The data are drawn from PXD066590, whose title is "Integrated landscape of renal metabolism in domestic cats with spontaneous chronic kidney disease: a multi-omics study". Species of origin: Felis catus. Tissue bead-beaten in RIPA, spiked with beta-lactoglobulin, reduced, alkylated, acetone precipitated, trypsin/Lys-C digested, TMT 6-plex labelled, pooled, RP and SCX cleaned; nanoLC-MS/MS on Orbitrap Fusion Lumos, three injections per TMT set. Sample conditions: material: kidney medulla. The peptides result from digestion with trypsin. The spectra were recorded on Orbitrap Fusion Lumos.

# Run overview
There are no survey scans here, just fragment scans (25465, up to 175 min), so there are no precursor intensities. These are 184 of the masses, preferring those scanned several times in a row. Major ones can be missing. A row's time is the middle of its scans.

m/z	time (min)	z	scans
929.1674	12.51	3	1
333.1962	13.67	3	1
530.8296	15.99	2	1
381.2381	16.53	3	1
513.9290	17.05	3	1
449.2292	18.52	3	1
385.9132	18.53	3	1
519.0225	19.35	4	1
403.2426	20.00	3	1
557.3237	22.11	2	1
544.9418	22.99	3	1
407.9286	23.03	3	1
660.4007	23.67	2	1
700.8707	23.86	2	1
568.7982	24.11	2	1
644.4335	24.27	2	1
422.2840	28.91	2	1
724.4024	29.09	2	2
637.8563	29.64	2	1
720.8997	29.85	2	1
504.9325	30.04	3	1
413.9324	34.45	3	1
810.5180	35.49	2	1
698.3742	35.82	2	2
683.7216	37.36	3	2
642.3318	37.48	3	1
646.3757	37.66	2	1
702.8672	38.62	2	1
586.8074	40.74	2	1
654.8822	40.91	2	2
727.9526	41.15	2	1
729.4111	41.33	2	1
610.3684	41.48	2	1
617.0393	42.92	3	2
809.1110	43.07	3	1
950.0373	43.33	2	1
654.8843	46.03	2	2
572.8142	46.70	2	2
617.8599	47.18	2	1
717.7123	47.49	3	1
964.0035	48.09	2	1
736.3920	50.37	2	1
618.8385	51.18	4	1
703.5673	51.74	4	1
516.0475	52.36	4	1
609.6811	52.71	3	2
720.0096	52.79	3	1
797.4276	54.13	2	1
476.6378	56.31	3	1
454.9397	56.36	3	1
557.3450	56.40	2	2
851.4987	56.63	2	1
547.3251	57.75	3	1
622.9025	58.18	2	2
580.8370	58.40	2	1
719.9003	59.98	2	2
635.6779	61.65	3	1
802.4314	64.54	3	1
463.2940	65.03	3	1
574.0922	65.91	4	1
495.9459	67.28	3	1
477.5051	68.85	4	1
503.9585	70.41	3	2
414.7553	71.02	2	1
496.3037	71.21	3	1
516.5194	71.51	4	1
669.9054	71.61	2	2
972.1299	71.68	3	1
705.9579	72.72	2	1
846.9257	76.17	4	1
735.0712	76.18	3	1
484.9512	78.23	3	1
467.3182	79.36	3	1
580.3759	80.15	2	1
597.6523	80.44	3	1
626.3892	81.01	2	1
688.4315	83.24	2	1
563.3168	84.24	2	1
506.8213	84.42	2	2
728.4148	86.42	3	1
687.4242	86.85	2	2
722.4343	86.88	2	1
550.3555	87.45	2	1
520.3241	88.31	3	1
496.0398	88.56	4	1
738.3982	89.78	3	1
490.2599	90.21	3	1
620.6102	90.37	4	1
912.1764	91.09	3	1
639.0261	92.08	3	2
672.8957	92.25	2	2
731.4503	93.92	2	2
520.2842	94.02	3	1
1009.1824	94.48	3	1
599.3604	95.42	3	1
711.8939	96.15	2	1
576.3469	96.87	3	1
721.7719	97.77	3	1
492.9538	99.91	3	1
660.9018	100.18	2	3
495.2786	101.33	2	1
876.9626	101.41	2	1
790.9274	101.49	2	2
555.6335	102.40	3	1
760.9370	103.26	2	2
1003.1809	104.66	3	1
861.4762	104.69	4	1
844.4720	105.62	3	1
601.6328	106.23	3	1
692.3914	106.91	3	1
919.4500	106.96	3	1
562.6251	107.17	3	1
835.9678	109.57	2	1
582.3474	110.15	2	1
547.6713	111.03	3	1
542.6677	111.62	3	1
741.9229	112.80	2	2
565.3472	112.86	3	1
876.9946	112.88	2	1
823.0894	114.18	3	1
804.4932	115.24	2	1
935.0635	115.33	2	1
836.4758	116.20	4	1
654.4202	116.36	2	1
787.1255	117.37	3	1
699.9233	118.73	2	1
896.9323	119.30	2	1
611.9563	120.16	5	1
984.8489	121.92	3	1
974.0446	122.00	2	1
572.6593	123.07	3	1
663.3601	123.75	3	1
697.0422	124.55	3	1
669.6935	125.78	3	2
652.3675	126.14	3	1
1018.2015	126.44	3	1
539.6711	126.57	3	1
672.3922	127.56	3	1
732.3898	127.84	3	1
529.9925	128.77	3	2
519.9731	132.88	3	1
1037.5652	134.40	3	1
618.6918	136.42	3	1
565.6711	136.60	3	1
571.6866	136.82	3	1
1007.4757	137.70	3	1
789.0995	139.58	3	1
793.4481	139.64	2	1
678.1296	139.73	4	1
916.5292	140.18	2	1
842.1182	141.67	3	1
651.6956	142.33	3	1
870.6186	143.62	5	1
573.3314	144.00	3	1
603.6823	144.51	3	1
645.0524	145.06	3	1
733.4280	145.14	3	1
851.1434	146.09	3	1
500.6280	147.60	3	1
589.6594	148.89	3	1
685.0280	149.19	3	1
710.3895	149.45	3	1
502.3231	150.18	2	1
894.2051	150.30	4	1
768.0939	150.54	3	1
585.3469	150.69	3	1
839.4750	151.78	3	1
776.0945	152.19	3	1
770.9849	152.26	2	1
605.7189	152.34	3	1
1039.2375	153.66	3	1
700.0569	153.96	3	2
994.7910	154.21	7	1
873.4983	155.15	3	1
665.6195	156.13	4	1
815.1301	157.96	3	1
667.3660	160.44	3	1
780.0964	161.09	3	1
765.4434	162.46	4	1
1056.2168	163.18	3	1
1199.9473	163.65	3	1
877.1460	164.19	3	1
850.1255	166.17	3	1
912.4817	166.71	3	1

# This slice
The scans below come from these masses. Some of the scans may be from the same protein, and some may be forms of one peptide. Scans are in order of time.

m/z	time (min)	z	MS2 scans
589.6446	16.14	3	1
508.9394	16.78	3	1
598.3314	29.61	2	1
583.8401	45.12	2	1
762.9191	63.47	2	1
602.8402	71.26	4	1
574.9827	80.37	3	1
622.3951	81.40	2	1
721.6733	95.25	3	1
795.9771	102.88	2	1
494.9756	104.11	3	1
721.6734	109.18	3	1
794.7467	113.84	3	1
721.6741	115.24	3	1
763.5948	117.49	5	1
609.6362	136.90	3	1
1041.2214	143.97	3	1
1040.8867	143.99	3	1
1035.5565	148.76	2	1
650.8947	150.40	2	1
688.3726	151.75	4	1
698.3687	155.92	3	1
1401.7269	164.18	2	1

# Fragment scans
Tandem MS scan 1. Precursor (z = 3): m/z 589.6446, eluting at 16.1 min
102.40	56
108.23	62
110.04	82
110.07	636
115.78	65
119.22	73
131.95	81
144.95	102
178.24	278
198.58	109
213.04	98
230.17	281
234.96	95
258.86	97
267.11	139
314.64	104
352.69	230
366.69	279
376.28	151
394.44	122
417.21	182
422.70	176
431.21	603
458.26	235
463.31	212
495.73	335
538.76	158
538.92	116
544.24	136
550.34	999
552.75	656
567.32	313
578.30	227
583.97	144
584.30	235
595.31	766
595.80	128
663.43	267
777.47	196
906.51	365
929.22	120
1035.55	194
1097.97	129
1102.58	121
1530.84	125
Peptide matches:
- (tmt)-NNHHEENISSK(tmt): confident
Source protein: Spectrin alpha, non-erythrocytic 1 (SPTAN1, A0ABI8AFX9)
Explained peaks: {"H immonium": 110.07, "tag ion": 230.17, "HE internal": 267.11, "b4++": 366.69, "y1": 376.28, "b5-NH3++": 422.70, "b5++": 431.21, "b2": 458.26, "y2": 463.31, "b6++": 495.73, "b7-NH3++": 544.24, "y3": 550.34, "b7++": 552.75, "a3": 567.32, "precursor-NH3+++": 583.97, "precursor-NH3+++ 13C": 584.30, "b3": 595.31, "y4": 663.43, "y5": 777.47, "y6": 906.51, "y7": 1035.55}

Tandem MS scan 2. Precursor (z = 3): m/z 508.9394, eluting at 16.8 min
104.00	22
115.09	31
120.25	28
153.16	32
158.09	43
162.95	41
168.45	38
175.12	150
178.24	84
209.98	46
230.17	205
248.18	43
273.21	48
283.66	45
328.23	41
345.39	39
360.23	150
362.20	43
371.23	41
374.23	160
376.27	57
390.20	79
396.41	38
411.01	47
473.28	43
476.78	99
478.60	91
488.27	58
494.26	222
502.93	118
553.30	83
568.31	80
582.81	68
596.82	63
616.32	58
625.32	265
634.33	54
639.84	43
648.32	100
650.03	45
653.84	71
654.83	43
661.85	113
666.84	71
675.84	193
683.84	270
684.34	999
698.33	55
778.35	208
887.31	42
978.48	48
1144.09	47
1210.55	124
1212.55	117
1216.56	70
Peptide matches:
- (tmt)-C(cam)K(tmt)PTC(cam)SGTR: confident
Source protein: Uromodulin (UMOD, A0ABI7Z939)
Explained peaks: {"y1-NH3": 158.09, "y1": 175.12, "tag ion": 230.17, "a1": 362.20, "b2++": 374.23, "b1": 390.20, "b4++": 473.28, "precursor-H2O+++": 502.93, "b5++": 553.30, "y8++": 568.31, "b6++": 596.82, "b7-H2O++": 616.32, "b7++": 625.32, "b8-H2O++": 666.84, "b8++": 675.84, "y7": 778.35}

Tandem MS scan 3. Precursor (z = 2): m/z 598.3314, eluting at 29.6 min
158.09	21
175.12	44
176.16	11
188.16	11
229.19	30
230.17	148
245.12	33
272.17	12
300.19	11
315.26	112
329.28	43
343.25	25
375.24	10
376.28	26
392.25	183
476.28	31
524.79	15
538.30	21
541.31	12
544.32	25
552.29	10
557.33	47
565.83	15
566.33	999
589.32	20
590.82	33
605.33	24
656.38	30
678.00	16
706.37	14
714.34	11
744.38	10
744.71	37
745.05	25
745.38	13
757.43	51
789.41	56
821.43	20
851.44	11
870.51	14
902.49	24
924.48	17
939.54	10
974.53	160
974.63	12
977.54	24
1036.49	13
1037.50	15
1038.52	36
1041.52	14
Peptide matches:
- (tmt)-IM(ox)TETLSR: fairly confident
Source protein: Aminotransferase class I/classII large domain-containing protein (AADAT, A0ABI7WUM6)
Explained peaks: {"y1-NH3": 158.09, "y1": 175.12, "tag ion": 230.17, "y2-NH3": 245.12, "a1": 315.26, "b1": 343.25, "y3": 375.24, "y4": 476.28, "precursor-CH4SO++": 566.33, "precursor-H2O++": 589.32, "y5": 605.33, "b4-CH4SO": 656.38, "y6": 706.37, "b5-CH4SO": 757.43, "y7-CH4SO": 789.41, "b5": 821.43, "b6-CH4SO": 870.51}

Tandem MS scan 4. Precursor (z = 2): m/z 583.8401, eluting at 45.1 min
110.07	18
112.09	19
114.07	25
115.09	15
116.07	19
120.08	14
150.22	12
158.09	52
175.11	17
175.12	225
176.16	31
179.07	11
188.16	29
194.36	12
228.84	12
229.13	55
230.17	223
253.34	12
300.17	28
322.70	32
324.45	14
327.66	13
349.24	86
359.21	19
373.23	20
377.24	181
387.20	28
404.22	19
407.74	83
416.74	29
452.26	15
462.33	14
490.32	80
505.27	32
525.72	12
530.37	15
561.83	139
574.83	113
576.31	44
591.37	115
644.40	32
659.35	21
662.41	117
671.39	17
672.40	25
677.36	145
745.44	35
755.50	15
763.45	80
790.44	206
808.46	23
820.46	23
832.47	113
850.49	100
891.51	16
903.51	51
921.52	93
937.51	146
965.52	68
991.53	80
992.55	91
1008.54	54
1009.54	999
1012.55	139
Peptide matches:
- (tmt)-FLTATSAAR: confident
Source protein: Aminotransferase class I/classII large domain-containing protein (AADAT, A0ABI7WUM6)
Explained peaks: {"R-NH3 immonium": 112.09, "F immonium": 120.08, "y1-NH3": 158.09, "y1": 175.12, "y2-NH3": 229.13, "tag ion": 230.17, "y3-NH3": 300.17, "a1": 349.24, "b1": 377.24, "y4-NH3": 387.20, "y4": 404.22, "a2": 462.33, "b2": 490.32, "y5": 505.27, "precursor-H2O++": 574.83, "y6": 576.31, "b3": 591.37, "b4-H2O": 644.40, "y7-H2O": 659.35, "b4": 662.41, "y7": 677.36, "b5-H2O": 745.44, "b5": 763.45, "y8": 790.44, "b6-H2O": 832.47, "b6": 850.49, "b7-H2O": 903.51, "b7": 921.52}

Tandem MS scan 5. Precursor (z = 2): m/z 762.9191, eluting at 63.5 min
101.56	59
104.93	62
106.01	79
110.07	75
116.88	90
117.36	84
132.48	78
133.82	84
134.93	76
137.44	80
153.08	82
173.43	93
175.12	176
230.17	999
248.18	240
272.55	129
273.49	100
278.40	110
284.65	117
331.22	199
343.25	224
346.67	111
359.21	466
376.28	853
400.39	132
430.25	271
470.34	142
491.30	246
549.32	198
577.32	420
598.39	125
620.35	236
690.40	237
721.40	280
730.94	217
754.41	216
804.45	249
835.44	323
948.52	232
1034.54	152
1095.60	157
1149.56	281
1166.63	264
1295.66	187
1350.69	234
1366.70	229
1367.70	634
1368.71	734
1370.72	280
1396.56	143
Peptide matches:
- (tmt)-EAFLNTEDK(tmt): confident
Source protein: Spectrin alpha, non-erythrocytic 1 (SPTAN1, A0ABI8AFX9)
Explained peaks: {"tag ion": 230.17, "a1": 331.22, "b1": 359.21, "y1": 376.28, "b2": 430.25, "y2": 491.30, "a3": 549.32, "b3": 577.32, "y3": 620.35, "b4": 690.40, "y4": 721.40, "precursor-NH3++": 754.41, "b5": 804.45, "y5": 835.44, "y6": 948.52, "b7": 1034.54, "y7": 1095.60, "b8": 1149.56, "y8": 1166.63}

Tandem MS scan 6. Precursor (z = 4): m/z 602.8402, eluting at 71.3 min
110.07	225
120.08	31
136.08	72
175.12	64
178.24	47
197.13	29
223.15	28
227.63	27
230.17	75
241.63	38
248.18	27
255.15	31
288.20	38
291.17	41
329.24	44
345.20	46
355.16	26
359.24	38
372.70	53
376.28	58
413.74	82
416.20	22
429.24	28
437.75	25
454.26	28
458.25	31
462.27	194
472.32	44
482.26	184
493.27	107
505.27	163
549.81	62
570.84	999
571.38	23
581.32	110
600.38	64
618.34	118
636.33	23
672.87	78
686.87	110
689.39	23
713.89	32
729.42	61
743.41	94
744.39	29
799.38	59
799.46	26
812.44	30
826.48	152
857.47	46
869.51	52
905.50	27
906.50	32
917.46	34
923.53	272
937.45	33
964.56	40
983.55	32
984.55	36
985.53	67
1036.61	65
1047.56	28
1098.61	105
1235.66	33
Peptide matches:
- (tmt)-DHVYLQLHHLPPEQLAIR: confident
Source protein: Succinate dehydrogenase [ubiquinone] flavoprotein subunit, mitochondrial (SDHA, A0ABI7VTC6)
Explained peaks: {"H immonium": 110.07, "Y immonium": 136.08, "y1": 175.12, "tag ion": 230.17, "b2++": 241.63, "y2": 288.20, "b3++": 291.17, "b1": 345.20, "PEQ internal": 355.16, "y3": 359.24, "b4++": 372.70, "y7++": 413.74, "b5++": 429.24, "a2": 454.26, "b9+++": 458.25, "y8++": 462.27, "y4": 472.32, "b2": 482.26, "b6++": 493.27, "b7++": 549.81, "b3": 581.32, "y5": 600.38, "b8++": 618.34, "PPEQLA internal": 636.33, "b9++": 686.87, "y6": 729.42, "b10++": 743.41, "b4": 744.39, "y7": 826.48, "b5": 857.47, "y8-NH3": 906.50, "y8": 923.53, "b6": 985.53, "y9": 1036.61, "b7": 1098.61, "b8": 1235.66}

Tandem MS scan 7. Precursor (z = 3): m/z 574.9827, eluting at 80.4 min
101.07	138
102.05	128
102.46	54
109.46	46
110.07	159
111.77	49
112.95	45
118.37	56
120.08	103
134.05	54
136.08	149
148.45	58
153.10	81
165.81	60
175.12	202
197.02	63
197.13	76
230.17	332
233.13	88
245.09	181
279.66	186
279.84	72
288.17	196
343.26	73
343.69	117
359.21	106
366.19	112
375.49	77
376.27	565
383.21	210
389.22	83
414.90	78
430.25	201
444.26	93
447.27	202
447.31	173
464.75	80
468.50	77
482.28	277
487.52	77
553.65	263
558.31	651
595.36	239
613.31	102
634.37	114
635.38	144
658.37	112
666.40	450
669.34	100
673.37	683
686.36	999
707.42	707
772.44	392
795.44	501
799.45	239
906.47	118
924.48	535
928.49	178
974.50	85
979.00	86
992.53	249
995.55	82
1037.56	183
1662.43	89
Peptide matches:
- (tmt)-EAQQLEEALVHAR: confident
Source protein: Myosin tail domain-containing protein (CGNL1, A0ABI7Y6B5)
Explained peaks: {"Q immonium": 101.07, "E immonium": 102.05, "H immonium": 110.07, "y1": 175.12, "tag ion": 230.17, "y4-NH3++": 233.13, "b1": 359.21, "y3-NH3": 366.19, "y3": 383.21, "y7-H2O++": 389.22, "b2": 430.25, "y4": 482.28, "b3": 558.31, "y5": 595.36, "a4": 658.37, "y6": 666.40, "b4-NH3": 669.34, "b4": 686.36, "y7": 795.44, "b5": 799.45, "y8-H2O": 906.47, "y8": 924.48, "b6": 928.49, "y9": 1037.56}

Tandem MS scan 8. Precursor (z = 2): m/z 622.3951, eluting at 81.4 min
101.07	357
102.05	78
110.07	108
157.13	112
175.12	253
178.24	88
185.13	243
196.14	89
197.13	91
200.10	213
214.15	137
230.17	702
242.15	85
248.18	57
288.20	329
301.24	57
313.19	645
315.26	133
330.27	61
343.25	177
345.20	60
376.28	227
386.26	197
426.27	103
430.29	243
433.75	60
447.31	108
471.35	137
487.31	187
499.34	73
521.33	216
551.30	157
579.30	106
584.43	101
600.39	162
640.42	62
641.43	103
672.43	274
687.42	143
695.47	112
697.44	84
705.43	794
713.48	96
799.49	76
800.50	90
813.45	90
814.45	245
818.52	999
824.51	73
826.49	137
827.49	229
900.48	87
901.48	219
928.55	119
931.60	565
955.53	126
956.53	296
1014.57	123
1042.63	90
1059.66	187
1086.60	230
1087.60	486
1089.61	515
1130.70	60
Peptide matches:
- LAQIIK(tmt)ESL: fairly confident
Source protein: Aminotransferase class I/classII large domain-containing protein (AADAT, A0ABI7WUM6)
Explained peaks: {"Q immonium": 101.07, "E immonium": 102.05, "a2": 157.13, "b2": 185.13, "tag ion": 230.17, "b3": 313.19, "b4": 426.27, "y7-H2O++": 521.33, "IIK(tmt) internal": 584.43, "IK(tmt)E internal": 600.39, "y4-H2O": 687.42, "y4": 705.43, "IIK(tmt)E internal": 713.48, "y5-H2O": 800.50, "y5": 818.52, "y6": 931.60, "y7-NH3": 1042.63, "y7": 1059.66, "y8": 1130.70}

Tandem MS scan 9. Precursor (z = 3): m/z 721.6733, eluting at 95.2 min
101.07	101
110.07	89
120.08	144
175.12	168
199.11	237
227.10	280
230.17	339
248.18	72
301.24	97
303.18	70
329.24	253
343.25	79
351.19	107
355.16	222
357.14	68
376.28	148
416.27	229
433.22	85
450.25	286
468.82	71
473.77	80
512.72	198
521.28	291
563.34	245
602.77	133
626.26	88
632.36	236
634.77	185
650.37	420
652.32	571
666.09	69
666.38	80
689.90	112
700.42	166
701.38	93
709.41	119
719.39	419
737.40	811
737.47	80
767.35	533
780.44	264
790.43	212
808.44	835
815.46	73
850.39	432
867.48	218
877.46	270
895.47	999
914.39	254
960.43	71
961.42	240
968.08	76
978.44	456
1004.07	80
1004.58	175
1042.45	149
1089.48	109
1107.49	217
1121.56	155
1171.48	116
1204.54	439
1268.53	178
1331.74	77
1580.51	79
Peptide matches:
- (tmt)-VSFSSASPEQM(ox)DMAFQR: confident
Source protein: Aminotransferase class I/classII large domain-containing protein (AADAT, A0ABI7WUM6)
Explained peaks: {"Q immonium": 101.07, "F immonium": 120.08, "y1": 175.12, "PE-CO internal": 199.11, "PE internal": 227.10, "tag ion": 230.17, "a1": 301.24, "y2": 303.18, "b1": 329.24, "PEQ internal": 355.16, "b2": 416.27, "y3-NH3": 433.22, "y3": 450.25, "y8-H2O++": 512.72, "y4": 521.28, "b3": 563.34, "y10-CH4SO++": 602.77, "y10-NH3++": 626.26, "b4-H2O": 632.36, "y10++": 634.77, "b4": 650.37, "y5": 652.32, "a5": 709.41, "b5-H2O": 719.39, "b5": 737.40, "y6": 767.35, "a6": 780.44, "b6-H2O": 790.43, "b6": 808.44, "y7-CH4SO": 850.39, "a7": 867.48, "b7-H2O": 877.46, "b7": 895.47, "y7": 914.39, "y8-CH4SO": 978.44, "y8": 1042.45, "y9-CH4SO": 1107.49, "b9": 1121.56, "y9": 1171.48, "y10-CH4SO": 1204.54, "y10": 1268.53}

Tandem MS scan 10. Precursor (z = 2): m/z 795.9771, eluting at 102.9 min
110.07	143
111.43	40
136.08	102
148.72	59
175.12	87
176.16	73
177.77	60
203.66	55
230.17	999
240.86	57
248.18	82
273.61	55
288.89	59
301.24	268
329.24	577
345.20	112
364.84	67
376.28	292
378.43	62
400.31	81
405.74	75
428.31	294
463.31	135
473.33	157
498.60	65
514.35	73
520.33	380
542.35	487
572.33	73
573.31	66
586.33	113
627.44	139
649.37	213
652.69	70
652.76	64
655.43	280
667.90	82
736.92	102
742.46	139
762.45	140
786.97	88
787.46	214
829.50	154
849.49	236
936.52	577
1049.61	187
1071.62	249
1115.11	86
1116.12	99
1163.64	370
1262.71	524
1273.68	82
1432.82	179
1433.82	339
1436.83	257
Peptide matches:
- (tmt)-VVNISSLEGSK(tmt): confident
Source protein: Carbonyl reductase (NADPH) (CBR3, A0ABI8AHP1)
Explained peaks: {"tag ion": 230.17, "a1": 301.24, "b1": 329.24, "y1": 376.28, "a2": 400.31, "b2": 428.31, "y2": 463.31, "a3": 514.35, "y3": 520.33, "b3": 542.35, "a4": 627.44, "y4": 649.37, "b4": 655.43, "b5": 742.46, "y5": 762.45, "precursor-H2O++": 786.97, "precursor-NH3++": 787.46, "b6": 829.50, "y6": 849.49, "y7": 936.52, "y8": 1049.61, "b8": 1071.62, "y9": 1163.64, "y10": 1262.71}

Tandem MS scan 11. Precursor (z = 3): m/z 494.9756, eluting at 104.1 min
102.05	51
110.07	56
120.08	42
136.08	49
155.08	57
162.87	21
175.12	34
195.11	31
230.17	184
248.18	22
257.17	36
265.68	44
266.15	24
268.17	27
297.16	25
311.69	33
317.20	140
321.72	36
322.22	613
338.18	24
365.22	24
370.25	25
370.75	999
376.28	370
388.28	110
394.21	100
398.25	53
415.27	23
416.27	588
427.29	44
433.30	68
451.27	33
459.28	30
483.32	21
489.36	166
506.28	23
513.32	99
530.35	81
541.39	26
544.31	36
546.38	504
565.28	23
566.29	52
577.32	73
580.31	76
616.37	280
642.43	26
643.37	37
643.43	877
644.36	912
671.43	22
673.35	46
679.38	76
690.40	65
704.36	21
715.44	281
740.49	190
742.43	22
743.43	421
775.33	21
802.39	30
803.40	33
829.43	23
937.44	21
Peptide matches:
- (tmt)-SVPMVPPGIK(tmt): confident
Source protein: Lumican (LUM, A0ABI7X631)
Explained peaks: {"PG internal": 155.08, "PP internal": 195.11, "tag ion": 230.17, "PGI internal": 268.17, "b1": 317.20, "y4++": 322.22, "PPGI internal": 365.22, "y5++": 370.75, "y1": 376.28, "a2": 388.28, "b2": 416.27, "y2": 489.36, "b3": 513.32, "y3": 546.38, "a4": 616.37, "y4": 643.43, "b4": 644.36, "a5": 715.44, "y5": 740.49, "b5": 743.43}

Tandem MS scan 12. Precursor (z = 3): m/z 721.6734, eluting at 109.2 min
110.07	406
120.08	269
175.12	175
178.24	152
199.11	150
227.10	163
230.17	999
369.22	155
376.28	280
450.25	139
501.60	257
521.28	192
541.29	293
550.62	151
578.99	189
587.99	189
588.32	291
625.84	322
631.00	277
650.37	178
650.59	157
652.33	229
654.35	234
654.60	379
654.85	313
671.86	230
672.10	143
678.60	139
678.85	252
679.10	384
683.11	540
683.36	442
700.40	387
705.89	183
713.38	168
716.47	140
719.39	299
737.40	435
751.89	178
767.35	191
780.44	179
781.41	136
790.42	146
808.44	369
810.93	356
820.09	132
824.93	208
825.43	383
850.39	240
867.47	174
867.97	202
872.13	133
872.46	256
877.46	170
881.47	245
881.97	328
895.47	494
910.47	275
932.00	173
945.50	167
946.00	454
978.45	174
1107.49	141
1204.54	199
Same precursor as scan 9, but 14 min later. Shared peaks include that scan's b5, b6, b7, y1, y3, y4, y5 and y6.
Peptide matches:
- (tmt)-VSFSSASPEQM(ox)DMAFQR: confident
Source protein: Aminotransferase class I/classII large domain-containing protein (AADAT, A0ABI7WUM6)
Explained peaks: {"F immonium": 120.08, "y1": 175.12, "tag ion": 230.17, "y3": 450.25, "y4": 521.28, "b4": 650.37, "y5": 652.33, "b5-H2O": 719.39, "b5": 737.40, "y6": 767.35, "a6": 780.44, "b6": 808.44, "y7-CH4SO": 850.39, "a7": 867.47, "b7-H2O": 877.46, "b7": 895.47, "y8-CH4SO": 978.45, "y9-CH4SO": 1107.49, "y10-CH4SO": 1204.54}

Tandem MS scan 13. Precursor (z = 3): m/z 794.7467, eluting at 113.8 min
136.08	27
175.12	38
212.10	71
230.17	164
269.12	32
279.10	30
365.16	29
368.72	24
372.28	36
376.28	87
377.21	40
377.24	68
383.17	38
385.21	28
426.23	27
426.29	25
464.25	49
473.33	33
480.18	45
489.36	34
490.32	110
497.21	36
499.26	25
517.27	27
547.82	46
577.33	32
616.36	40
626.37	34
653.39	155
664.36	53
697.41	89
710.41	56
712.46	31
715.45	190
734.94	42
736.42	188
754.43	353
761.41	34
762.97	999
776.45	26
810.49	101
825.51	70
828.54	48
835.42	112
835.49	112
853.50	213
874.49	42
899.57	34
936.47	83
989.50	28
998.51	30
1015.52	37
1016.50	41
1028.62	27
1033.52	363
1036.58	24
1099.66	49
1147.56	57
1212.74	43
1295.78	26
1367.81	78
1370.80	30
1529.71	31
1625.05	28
Peptide matches:
- (tmt)-FLYTVPNGNNPTGNSLTTSR: confident
Source protein: Aminotransferase class I/classII large domain-containing protein (AADAT, A0ABI7WUM6)
Explained peaks: {"Y immonium": 136.08, "y1": 175.12, "PN internal": 212.10, "tag ion": 230.17, "PNG internal": 269.12, "b1": 377.24, "PNGN internal": 383.17, "y4": 464.25, "b2": 490.32, "PNGNN internal": 497.21, "y10++": 517.27, "y5": 577.33, "b3": 653.39, "y6": 664.36, "b4-H2O": 736.42, "b4": 754.43, "a5": 825.51, "y8": 835.42, "b5-H2O": 835.49, "b5": 853.50, "y9": 936.47, "y10-H2O": 1015.52, "y10-NH3": 1016.50, "y10": 1033.52, "y11": 1147.56, "y15": 1529.71}

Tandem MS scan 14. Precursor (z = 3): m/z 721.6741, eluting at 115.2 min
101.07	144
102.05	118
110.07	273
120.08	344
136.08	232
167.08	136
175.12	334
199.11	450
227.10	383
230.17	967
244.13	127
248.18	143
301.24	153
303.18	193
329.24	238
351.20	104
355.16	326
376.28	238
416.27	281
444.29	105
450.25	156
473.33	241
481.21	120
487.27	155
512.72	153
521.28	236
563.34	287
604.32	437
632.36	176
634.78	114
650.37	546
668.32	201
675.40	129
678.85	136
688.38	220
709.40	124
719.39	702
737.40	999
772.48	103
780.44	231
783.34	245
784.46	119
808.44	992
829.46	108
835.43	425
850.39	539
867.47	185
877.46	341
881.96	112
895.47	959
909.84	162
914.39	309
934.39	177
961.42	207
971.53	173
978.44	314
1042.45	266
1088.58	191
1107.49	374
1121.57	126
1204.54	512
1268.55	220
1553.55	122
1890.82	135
Same precursor as scan 12, but 6 min later. A modification may sit on another residue here, which would move the fragments between the two sites. Recurring here: that scan's b4, b5, b6, b7, y1, y3 and y4.
Peptide matches:
- (tmt)-VSFSSASPEQMDM(ox)AFQR: confident
Source protein: Aminotransferase class I/classII large domain-containing protein (AADAT, A0ABI7WUM6)
Explained peaks: {"Q immonium": 101.07, "E immonium": 102.05, "F immonium": 120.08, "y1": 175.12, "PE-CO internal": 199.11, "PE internal": 227.10, "tag ion": 230.17, "a1": 301.24, "y2": 303.18, "b1": 329.24, "PEQ internal": 355.16, "b2": 416.27, "y3": 450.25, "y8-H2O++": 512.72, "y4": 521.28, "b3": 563.34, "y5-CH4SO": 604.32, "b4-H2O": 632.36, "y10++": 634.78, "b4": 650.37, "y5": 668.32, "b5-H2O": 719.39, "b5": 737.40, "a6": 780.44, "y6": 783.34, "b6": 808.44, "y7-CH4SO": 850.39, "a7": 867.47, "b7-H2O": 877.46, "b7": 895.47, "y7": 914.39, "y8-CH4SO": 978.44, "y8": 1042.45, "y9-CH4SO": 1107.49, "b9": 1121.57, "y10-CH4SO": 1204.54, "y10": 1268.55}

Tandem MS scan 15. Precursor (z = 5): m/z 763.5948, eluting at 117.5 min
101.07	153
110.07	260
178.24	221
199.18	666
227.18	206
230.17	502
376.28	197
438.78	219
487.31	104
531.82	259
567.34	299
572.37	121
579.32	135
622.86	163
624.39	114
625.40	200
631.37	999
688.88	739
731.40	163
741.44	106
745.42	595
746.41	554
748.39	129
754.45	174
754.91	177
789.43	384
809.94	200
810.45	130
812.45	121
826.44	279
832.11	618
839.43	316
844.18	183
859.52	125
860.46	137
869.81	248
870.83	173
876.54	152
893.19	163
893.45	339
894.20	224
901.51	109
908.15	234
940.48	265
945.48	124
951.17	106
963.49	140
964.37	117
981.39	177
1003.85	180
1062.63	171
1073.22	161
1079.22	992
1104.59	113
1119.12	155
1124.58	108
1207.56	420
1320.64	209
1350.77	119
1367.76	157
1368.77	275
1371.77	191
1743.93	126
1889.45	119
Peptide matches:
- LIQSHPESAEDLQEK(tmt)C(cam)TELDQAWSSLGK(tmt)R: confident
Source protein: Spectrin alpha, non-erythrocytic 1 (SPTAN1, A0ABI8AFX9)
Explained peaks: {"Q immonium": 101.07, "H immonium": 110.07, "a2": 199.18, "b2": 227.18, "tag ion": 230.17, "y6++": 438.78, "EK(tmt) internal": 487.31, "y7++": 531.82, "y8++": 567.34, "y3-NH3": 572.37, "b5": 579.32, "y9-NH3++": 622.86, "y9++": 631.37, "y10++": 688.88, "y11++": 745.42, "y15+++": 746.41, "EK(tmt)C(cam)T internal": 748.39, "y16+++": 789.43, "y12++": 809.94, "y17+++": 832.11, "y6-NH3": 859.52, "y13++": 860.46, "y18+++": 869.81, "y6": 876.54, "y19+++": 908.15, "y14++": 940.48, "b9-H2O": 945.48, "y20+++": 951.17, "b9": 963.49, "y22+++": 1003.85, "y7": 1062.63, "y24+++": 1079.22, "y15++": 1119.12, "b11": 1207.56, "b12": 1320.64}

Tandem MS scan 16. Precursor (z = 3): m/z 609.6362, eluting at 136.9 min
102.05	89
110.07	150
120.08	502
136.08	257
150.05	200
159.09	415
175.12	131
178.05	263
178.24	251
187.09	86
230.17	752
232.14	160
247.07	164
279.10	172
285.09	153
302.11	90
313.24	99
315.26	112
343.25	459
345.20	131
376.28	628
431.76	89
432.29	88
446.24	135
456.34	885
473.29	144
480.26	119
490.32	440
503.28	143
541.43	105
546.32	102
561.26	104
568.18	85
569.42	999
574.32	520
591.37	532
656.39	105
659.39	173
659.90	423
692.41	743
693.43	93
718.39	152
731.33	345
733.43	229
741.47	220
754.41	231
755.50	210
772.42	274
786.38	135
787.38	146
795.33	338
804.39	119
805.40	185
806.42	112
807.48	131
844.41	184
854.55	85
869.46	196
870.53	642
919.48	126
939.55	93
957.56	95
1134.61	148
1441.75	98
Peptide matches:
- (tmt)-SWAPTFLSM(ox)DVDGR: confident
Source protein: Aminotransferase class I/classII large domain-containing protein (AADAT, A0ABI7WUM6)
Explained peaks: {"F immonium": 120.08, "W immonium": 159.09, "y1": 175.12, "tag ion": 230.17, "y2": 232.14, "y4": 446.24, "b2": 503.28, "a3": 546.32, "y5": 561.26, "b3": 574.32, "y7-CH4SO": 731.33, "b5-H2O": 754.41, "b5": 772.42, "y7": 795.33, "y8-CH4SO": 844.41, "b6": 919.48}

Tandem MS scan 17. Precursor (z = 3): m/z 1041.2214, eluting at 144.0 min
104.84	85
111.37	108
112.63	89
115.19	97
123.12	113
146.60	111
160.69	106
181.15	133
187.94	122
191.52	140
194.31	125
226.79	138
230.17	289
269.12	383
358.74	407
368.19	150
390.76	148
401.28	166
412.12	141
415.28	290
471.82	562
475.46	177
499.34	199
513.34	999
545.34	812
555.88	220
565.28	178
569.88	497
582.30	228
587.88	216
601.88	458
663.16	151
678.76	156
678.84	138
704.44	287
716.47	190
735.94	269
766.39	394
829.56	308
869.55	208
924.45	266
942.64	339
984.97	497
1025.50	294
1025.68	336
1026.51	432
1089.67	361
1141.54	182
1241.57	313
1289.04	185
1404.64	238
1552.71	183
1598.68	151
Peptide matches:
- (tmt)-K(tmt)EILM(ox)IPGNVFYTDTSAPSPYFR via the M+1 peak: confident
Source protein: Aminotransferase class I/classII large domain-containing protein (AADAT, A0ABI7WUM6)
Explained peaks: {"tag ion": 230.17, "PGN internal": 269.12, "b2++": 358.74, "PGNV internal": 368.19, "b3++": 415.28, "b4++": 471.82, "b5++": 545.34, "y4-NH3": 565.28, "y4": 582.30, "b6++": 601.88, "b2": 716.47, "b9++": 735.94, "y6": 766.39, "b3": 829.56, "y8": 924.45, "b4": 942.64, "y9": 1025.50, "b5-CH4SO": 1025.68, "y9 13C": 1026.51, "b5": 1089.67, "y11": 1241.57, "y12": 1404.64}

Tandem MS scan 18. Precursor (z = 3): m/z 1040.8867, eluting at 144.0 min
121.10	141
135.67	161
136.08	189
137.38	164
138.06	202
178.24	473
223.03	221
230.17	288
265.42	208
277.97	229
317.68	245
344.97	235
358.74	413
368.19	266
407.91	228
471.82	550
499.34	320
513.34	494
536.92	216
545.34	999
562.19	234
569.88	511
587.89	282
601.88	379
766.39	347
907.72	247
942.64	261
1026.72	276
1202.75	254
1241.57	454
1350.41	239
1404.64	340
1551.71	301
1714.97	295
Peptide matches:
- (tmt)-K(tmt)EILM(ox)IPGNVFYTDTSAPSPYFR: fairly confident
Source protein: Aminotransferase class I/classII large domain-containing protein (AADAT, A0ABI7WUM6)
Explained peaks: {"Y immonium": 136.08, "tag ion": 230.17, "b2++": 358.74, "PGNV internal": 368.19, "b4++": 471.82, "b5++": 545.34, "b6++": 601.88, "y6": 766.39, "b4": 942.64, "b6": 1202.75, "y11": 1241.57, "y12": 1404.64, "y13": 1551.71}

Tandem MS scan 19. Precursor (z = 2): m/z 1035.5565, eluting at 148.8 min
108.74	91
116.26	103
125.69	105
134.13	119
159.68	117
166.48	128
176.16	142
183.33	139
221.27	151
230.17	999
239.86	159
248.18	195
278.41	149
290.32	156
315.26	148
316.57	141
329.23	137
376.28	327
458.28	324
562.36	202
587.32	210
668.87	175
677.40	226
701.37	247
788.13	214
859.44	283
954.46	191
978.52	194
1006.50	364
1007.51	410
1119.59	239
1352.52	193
Peptide matches:
- (tmt)-LDENSAFLQFNWK(tmt): confident
Source protein: Spectrin alpha, non-erythrocytic 1 (SPTAN1, A0ABI8AFX9)
Explained peaks: {"tag ion": 230.17, "a1": 315.26, "y1": 376.28, "b2": 458.28, "y2": 562.36, "b3": 587.32, "b4": 701.37, "b6": 859.44, "a7": 978.52, "b7": 1006.50, "b7 13C": 1007.51, "b8": 1119.59}

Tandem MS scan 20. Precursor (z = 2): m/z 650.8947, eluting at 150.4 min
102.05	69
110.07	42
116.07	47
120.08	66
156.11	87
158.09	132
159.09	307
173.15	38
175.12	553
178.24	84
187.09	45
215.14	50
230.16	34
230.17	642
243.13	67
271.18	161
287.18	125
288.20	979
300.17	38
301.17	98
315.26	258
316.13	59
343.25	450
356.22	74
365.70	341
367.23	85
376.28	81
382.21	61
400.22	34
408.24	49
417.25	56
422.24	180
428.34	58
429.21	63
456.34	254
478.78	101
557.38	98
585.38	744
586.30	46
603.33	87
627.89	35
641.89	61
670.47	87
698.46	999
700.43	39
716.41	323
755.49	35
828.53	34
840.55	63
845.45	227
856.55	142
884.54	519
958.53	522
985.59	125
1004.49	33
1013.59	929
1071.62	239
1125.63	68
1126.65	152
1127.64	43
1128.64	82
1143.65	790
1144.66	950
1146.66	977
Peptide matches:
- (tmt)-LLELWELR: confident
Source protein: Spectrin alpha, non-erythrocytic 1 (SPTAN1, A0ABI8AFX9)
Explained peaks: {"E immonium": 102.05, "y1-NH3": 158.09, "W immonium": 159.09, "y1": 175.12, "LE-CO internal": 215.14, "tag ion": 230.17, "LE internal": 243.13, "y2-NH3": 271.18, "y2": 288.20, "LW internal": 300.17, "a1": 315.26, "WE internal": 316.13, "b1": 343.25, "LEL internal": 356.22, "y3-NH3": 400.22, "y3": 417.25, "a2": 428.34, "ELW internal": 429.21, "b2": 456.34, "a3": 557.38, "b3": 585.38, "y4-NH3": 586.30, "y4": 603.33, "precursor-H2O++": 641.89, "a4": 670.47, "b4": 698.46, "y5": 716.41, "y6": 845.45, "a5": 856.55, "b5": 884.54, "y7": 958.53, "a6": 985.59, "b6": 1013.59}

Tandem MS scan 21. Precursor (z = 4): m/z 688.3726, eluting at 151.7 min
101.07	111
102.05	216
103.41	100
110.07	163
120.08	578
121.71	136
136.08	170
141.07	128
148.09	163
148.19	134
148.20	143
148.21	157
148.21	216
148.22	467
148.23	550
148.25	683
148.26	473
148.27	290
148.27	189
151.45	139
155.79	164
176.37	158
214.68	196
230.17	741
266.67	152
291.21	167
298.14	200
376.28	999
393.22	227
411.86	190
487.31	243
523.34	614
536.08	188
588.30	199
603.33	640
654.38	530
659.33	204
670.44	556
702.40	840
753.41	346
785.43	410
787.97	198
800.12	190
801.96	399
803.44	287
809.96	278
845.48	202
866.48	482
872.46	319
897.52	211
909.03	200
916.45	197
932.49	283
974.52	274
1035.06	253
Peptide matches:
- (tmt)-NTTGVTEEALK(tmt)EFSMMFK(tmt): confident
Source protein: Spectrin alpha, non-erythrocytic 1 (SPTAN1, A0ABI8AFX9)
Explained peaks: {"E immonium": 102.05, "F immonium": 120.08, "tag ion": 230.17, "y1": 376.28, "y4++": 393.22, "K(tmt)E internal": 487.31, "y2": 523.34, "b4": 603.33, "y3": 654.38, "b5": 702.40, "y8++": 753.41, "y4": 785.43, "b11++": 801.96, "b6": 803.44, "y9++": 809.96, "y10++": 845.48, "b12++": 866.48, "y5": 872.46, "b7": 932.49, "y12++": 974.52}

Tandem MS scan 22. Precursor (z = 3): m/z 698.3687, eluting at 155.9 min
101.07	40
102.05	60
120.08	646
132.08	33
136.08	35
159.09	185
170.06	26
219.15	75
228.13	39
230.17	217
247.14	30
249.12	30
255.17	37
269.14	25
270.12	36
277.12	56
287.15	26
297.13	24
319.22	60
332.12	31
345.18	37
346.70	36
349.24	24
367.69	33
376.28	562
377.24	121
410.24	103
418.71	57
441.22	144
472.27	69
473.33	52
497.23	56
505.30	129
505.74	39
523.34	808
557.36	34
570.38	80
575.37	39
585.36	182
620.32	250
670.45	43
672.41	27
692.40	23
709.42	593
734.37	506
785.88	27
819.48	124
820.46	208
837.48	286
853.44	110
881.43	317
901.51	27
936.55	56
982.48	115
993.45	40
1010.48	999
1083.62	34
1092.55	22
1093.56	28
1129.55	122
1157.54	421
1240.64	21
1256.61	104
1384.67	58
Peptide matches:
- (tmt)-FQDNFEFVQWFK(tmt): confident
Source protein: End-binding protein 1 (MAPRE1, A0ABI7ZAR0)
Explained peaks: {"Q immonium": 101.07, "E immonium": 102.05, "F immonium": 120.08, "W immonium": 159.09, "FV-CO internal": 219.15, "VQ internal": 228.13, "tag ion": 230.17, "FV internal": 247.14, "FE-CO internal": 249.12, "FE internal": 277.12, "y3-NH3++": 346.70, "a1": 349.24, "y1": 376.28, "b1": 377.24, "b2": 505.30, "y2": 523.34, "b3": 620.32, "y3-NH3": 692.40, "y3": 709.42, "b4": 734.37, "y4-H2O": 819.48, "y4-NH3": 820.46, "y4": 837.48, "a5": 853.44, "b5": 881.43, "y5": 936.55, "a6": 982.48, "b6-NH3": 993.45, "b6": 1010.48, "y6": 1083.62, "a7": 1129.55, "b7": 1157.54, "b8": 1256.61, "b9": 1384.67}

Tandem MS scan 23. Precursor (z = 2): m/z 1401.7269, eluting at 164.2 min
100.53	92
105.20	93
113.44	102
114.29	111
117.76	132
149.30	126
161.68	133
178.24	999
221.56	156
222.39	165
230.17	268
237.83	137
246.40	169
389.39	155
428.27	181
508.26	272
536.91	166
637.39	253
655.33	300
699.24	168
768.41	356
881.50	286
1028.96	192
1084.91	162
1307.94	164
Peptide matches:
- (tmt)-YDFLIIEDDPYYFLQFNK(tmt) via the M+1 peak: fairly confident
Source protein: Aminotransferase class I/classII large domain-containing protein (AADAT, A0ABI7WUM6)
Explained peaks: {"tag ion": 230.17, "b2": 508.26, "y3": 637.39, "b3": 655.33, "b4": 768.41, "b5": 881.50}

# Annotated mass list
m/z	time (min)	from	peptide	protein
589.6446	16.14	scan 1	(tmt)-NNHHEENISSK(tmt)	SPTAN1
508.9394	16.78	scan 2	(tmt)-C(cam)K(tmt)PTC(cam)SGTR	UMOD
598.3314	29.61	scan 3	(tmt)-IM(ox)TETLSR	AADAT
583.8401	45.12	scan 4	(tmt)-FLTATSAAR	AADAT
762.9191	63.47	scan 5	(tmt)-EAFLNTEDK(tmt)	SPTAN1
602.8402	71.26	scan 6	(tmt)-DHVYLQLHHLPPEQLAIR	SDHA
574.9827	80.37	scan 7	(tmt)-EAQQLEEALVHAR	CGNL1
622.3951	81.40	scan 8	LAQIIK(tmt)ESL	AADAT
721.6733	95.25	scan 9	(tmt)-VSFSSASPEQM(ox)DMAFQR	AADAT
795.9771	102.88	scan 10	(tmt)-VVNISSLEGSK(tmt)	CBR3
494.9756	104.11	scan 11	(tmt)-SVPMVPPGIK(tmt)	LUM
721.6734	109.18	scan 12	(tmt)-VSFSSASPEQM(ox)DMAFQR	AADAT
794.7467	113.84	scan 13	(tmt)-FLYTVPNGNNPTGNSLTTSR	AADAT
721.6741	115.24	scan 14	(tmt)-VSFSSASPEQMDM(ox)AFQR	AADAT
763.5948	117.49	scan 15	LIQSHPESAEDLQEK(tmt)C(cam)TELDQAWSSLGK(tmt)R	SPTAN1
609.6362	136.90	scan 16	(tmt)-SWAPTFLSM(ox)DVDGR	AADAT
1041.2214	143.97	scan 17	(tmt)-K(tmt)EILM(ox)IPGNVFYTDTSAPSPYFR via the M+1 peak	AADAT
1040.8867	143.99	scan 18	(tmt)-K(tmt)EILM(ox)IPGNVFYTDTSAPSPYFR	AADAT
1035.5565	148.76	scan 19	(tmt)-LDENSAFLQFNWK(tmt)	SPTAN1
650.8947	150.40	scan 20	(tmt)-LLELWELR	SPTAN1
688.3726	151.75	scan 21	(tmt)-NTTGVTEEALK(tmt)EFSMMFK(tmt)	SPTAN1
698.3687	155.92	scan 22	(tmt)-FQDNFEFVQWFK(tmt)	MAPRE1
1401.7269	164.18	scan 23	(tmt)-YDFLIIEDDPYYFLQFNK(tmt) via the M+1 peak	AADAT

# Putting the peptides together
- Scans 1, 5, 15, 19, 20 and 21: 6 peptides of Spectrin alpha, non-erythrocytic 1 (SPTAN1, A0ABI8AFX9). These scans cover residues 452-459, 1299-1327, 1465-1473, 1940-1950, 1972-1984 and 2316-2333 of its 2472 residues.
- Scans 3, 4, 8, 9, 12, 13, 14, 16, 17, 18 and 23: 8 peptides of Aminotransferase class I/classII large domain-containing protein (AADAT, A0ABI7WUM6). These scans cover residues 6-14, 21-28, 193-212, 223-254 and 377-425 of its 425 residues.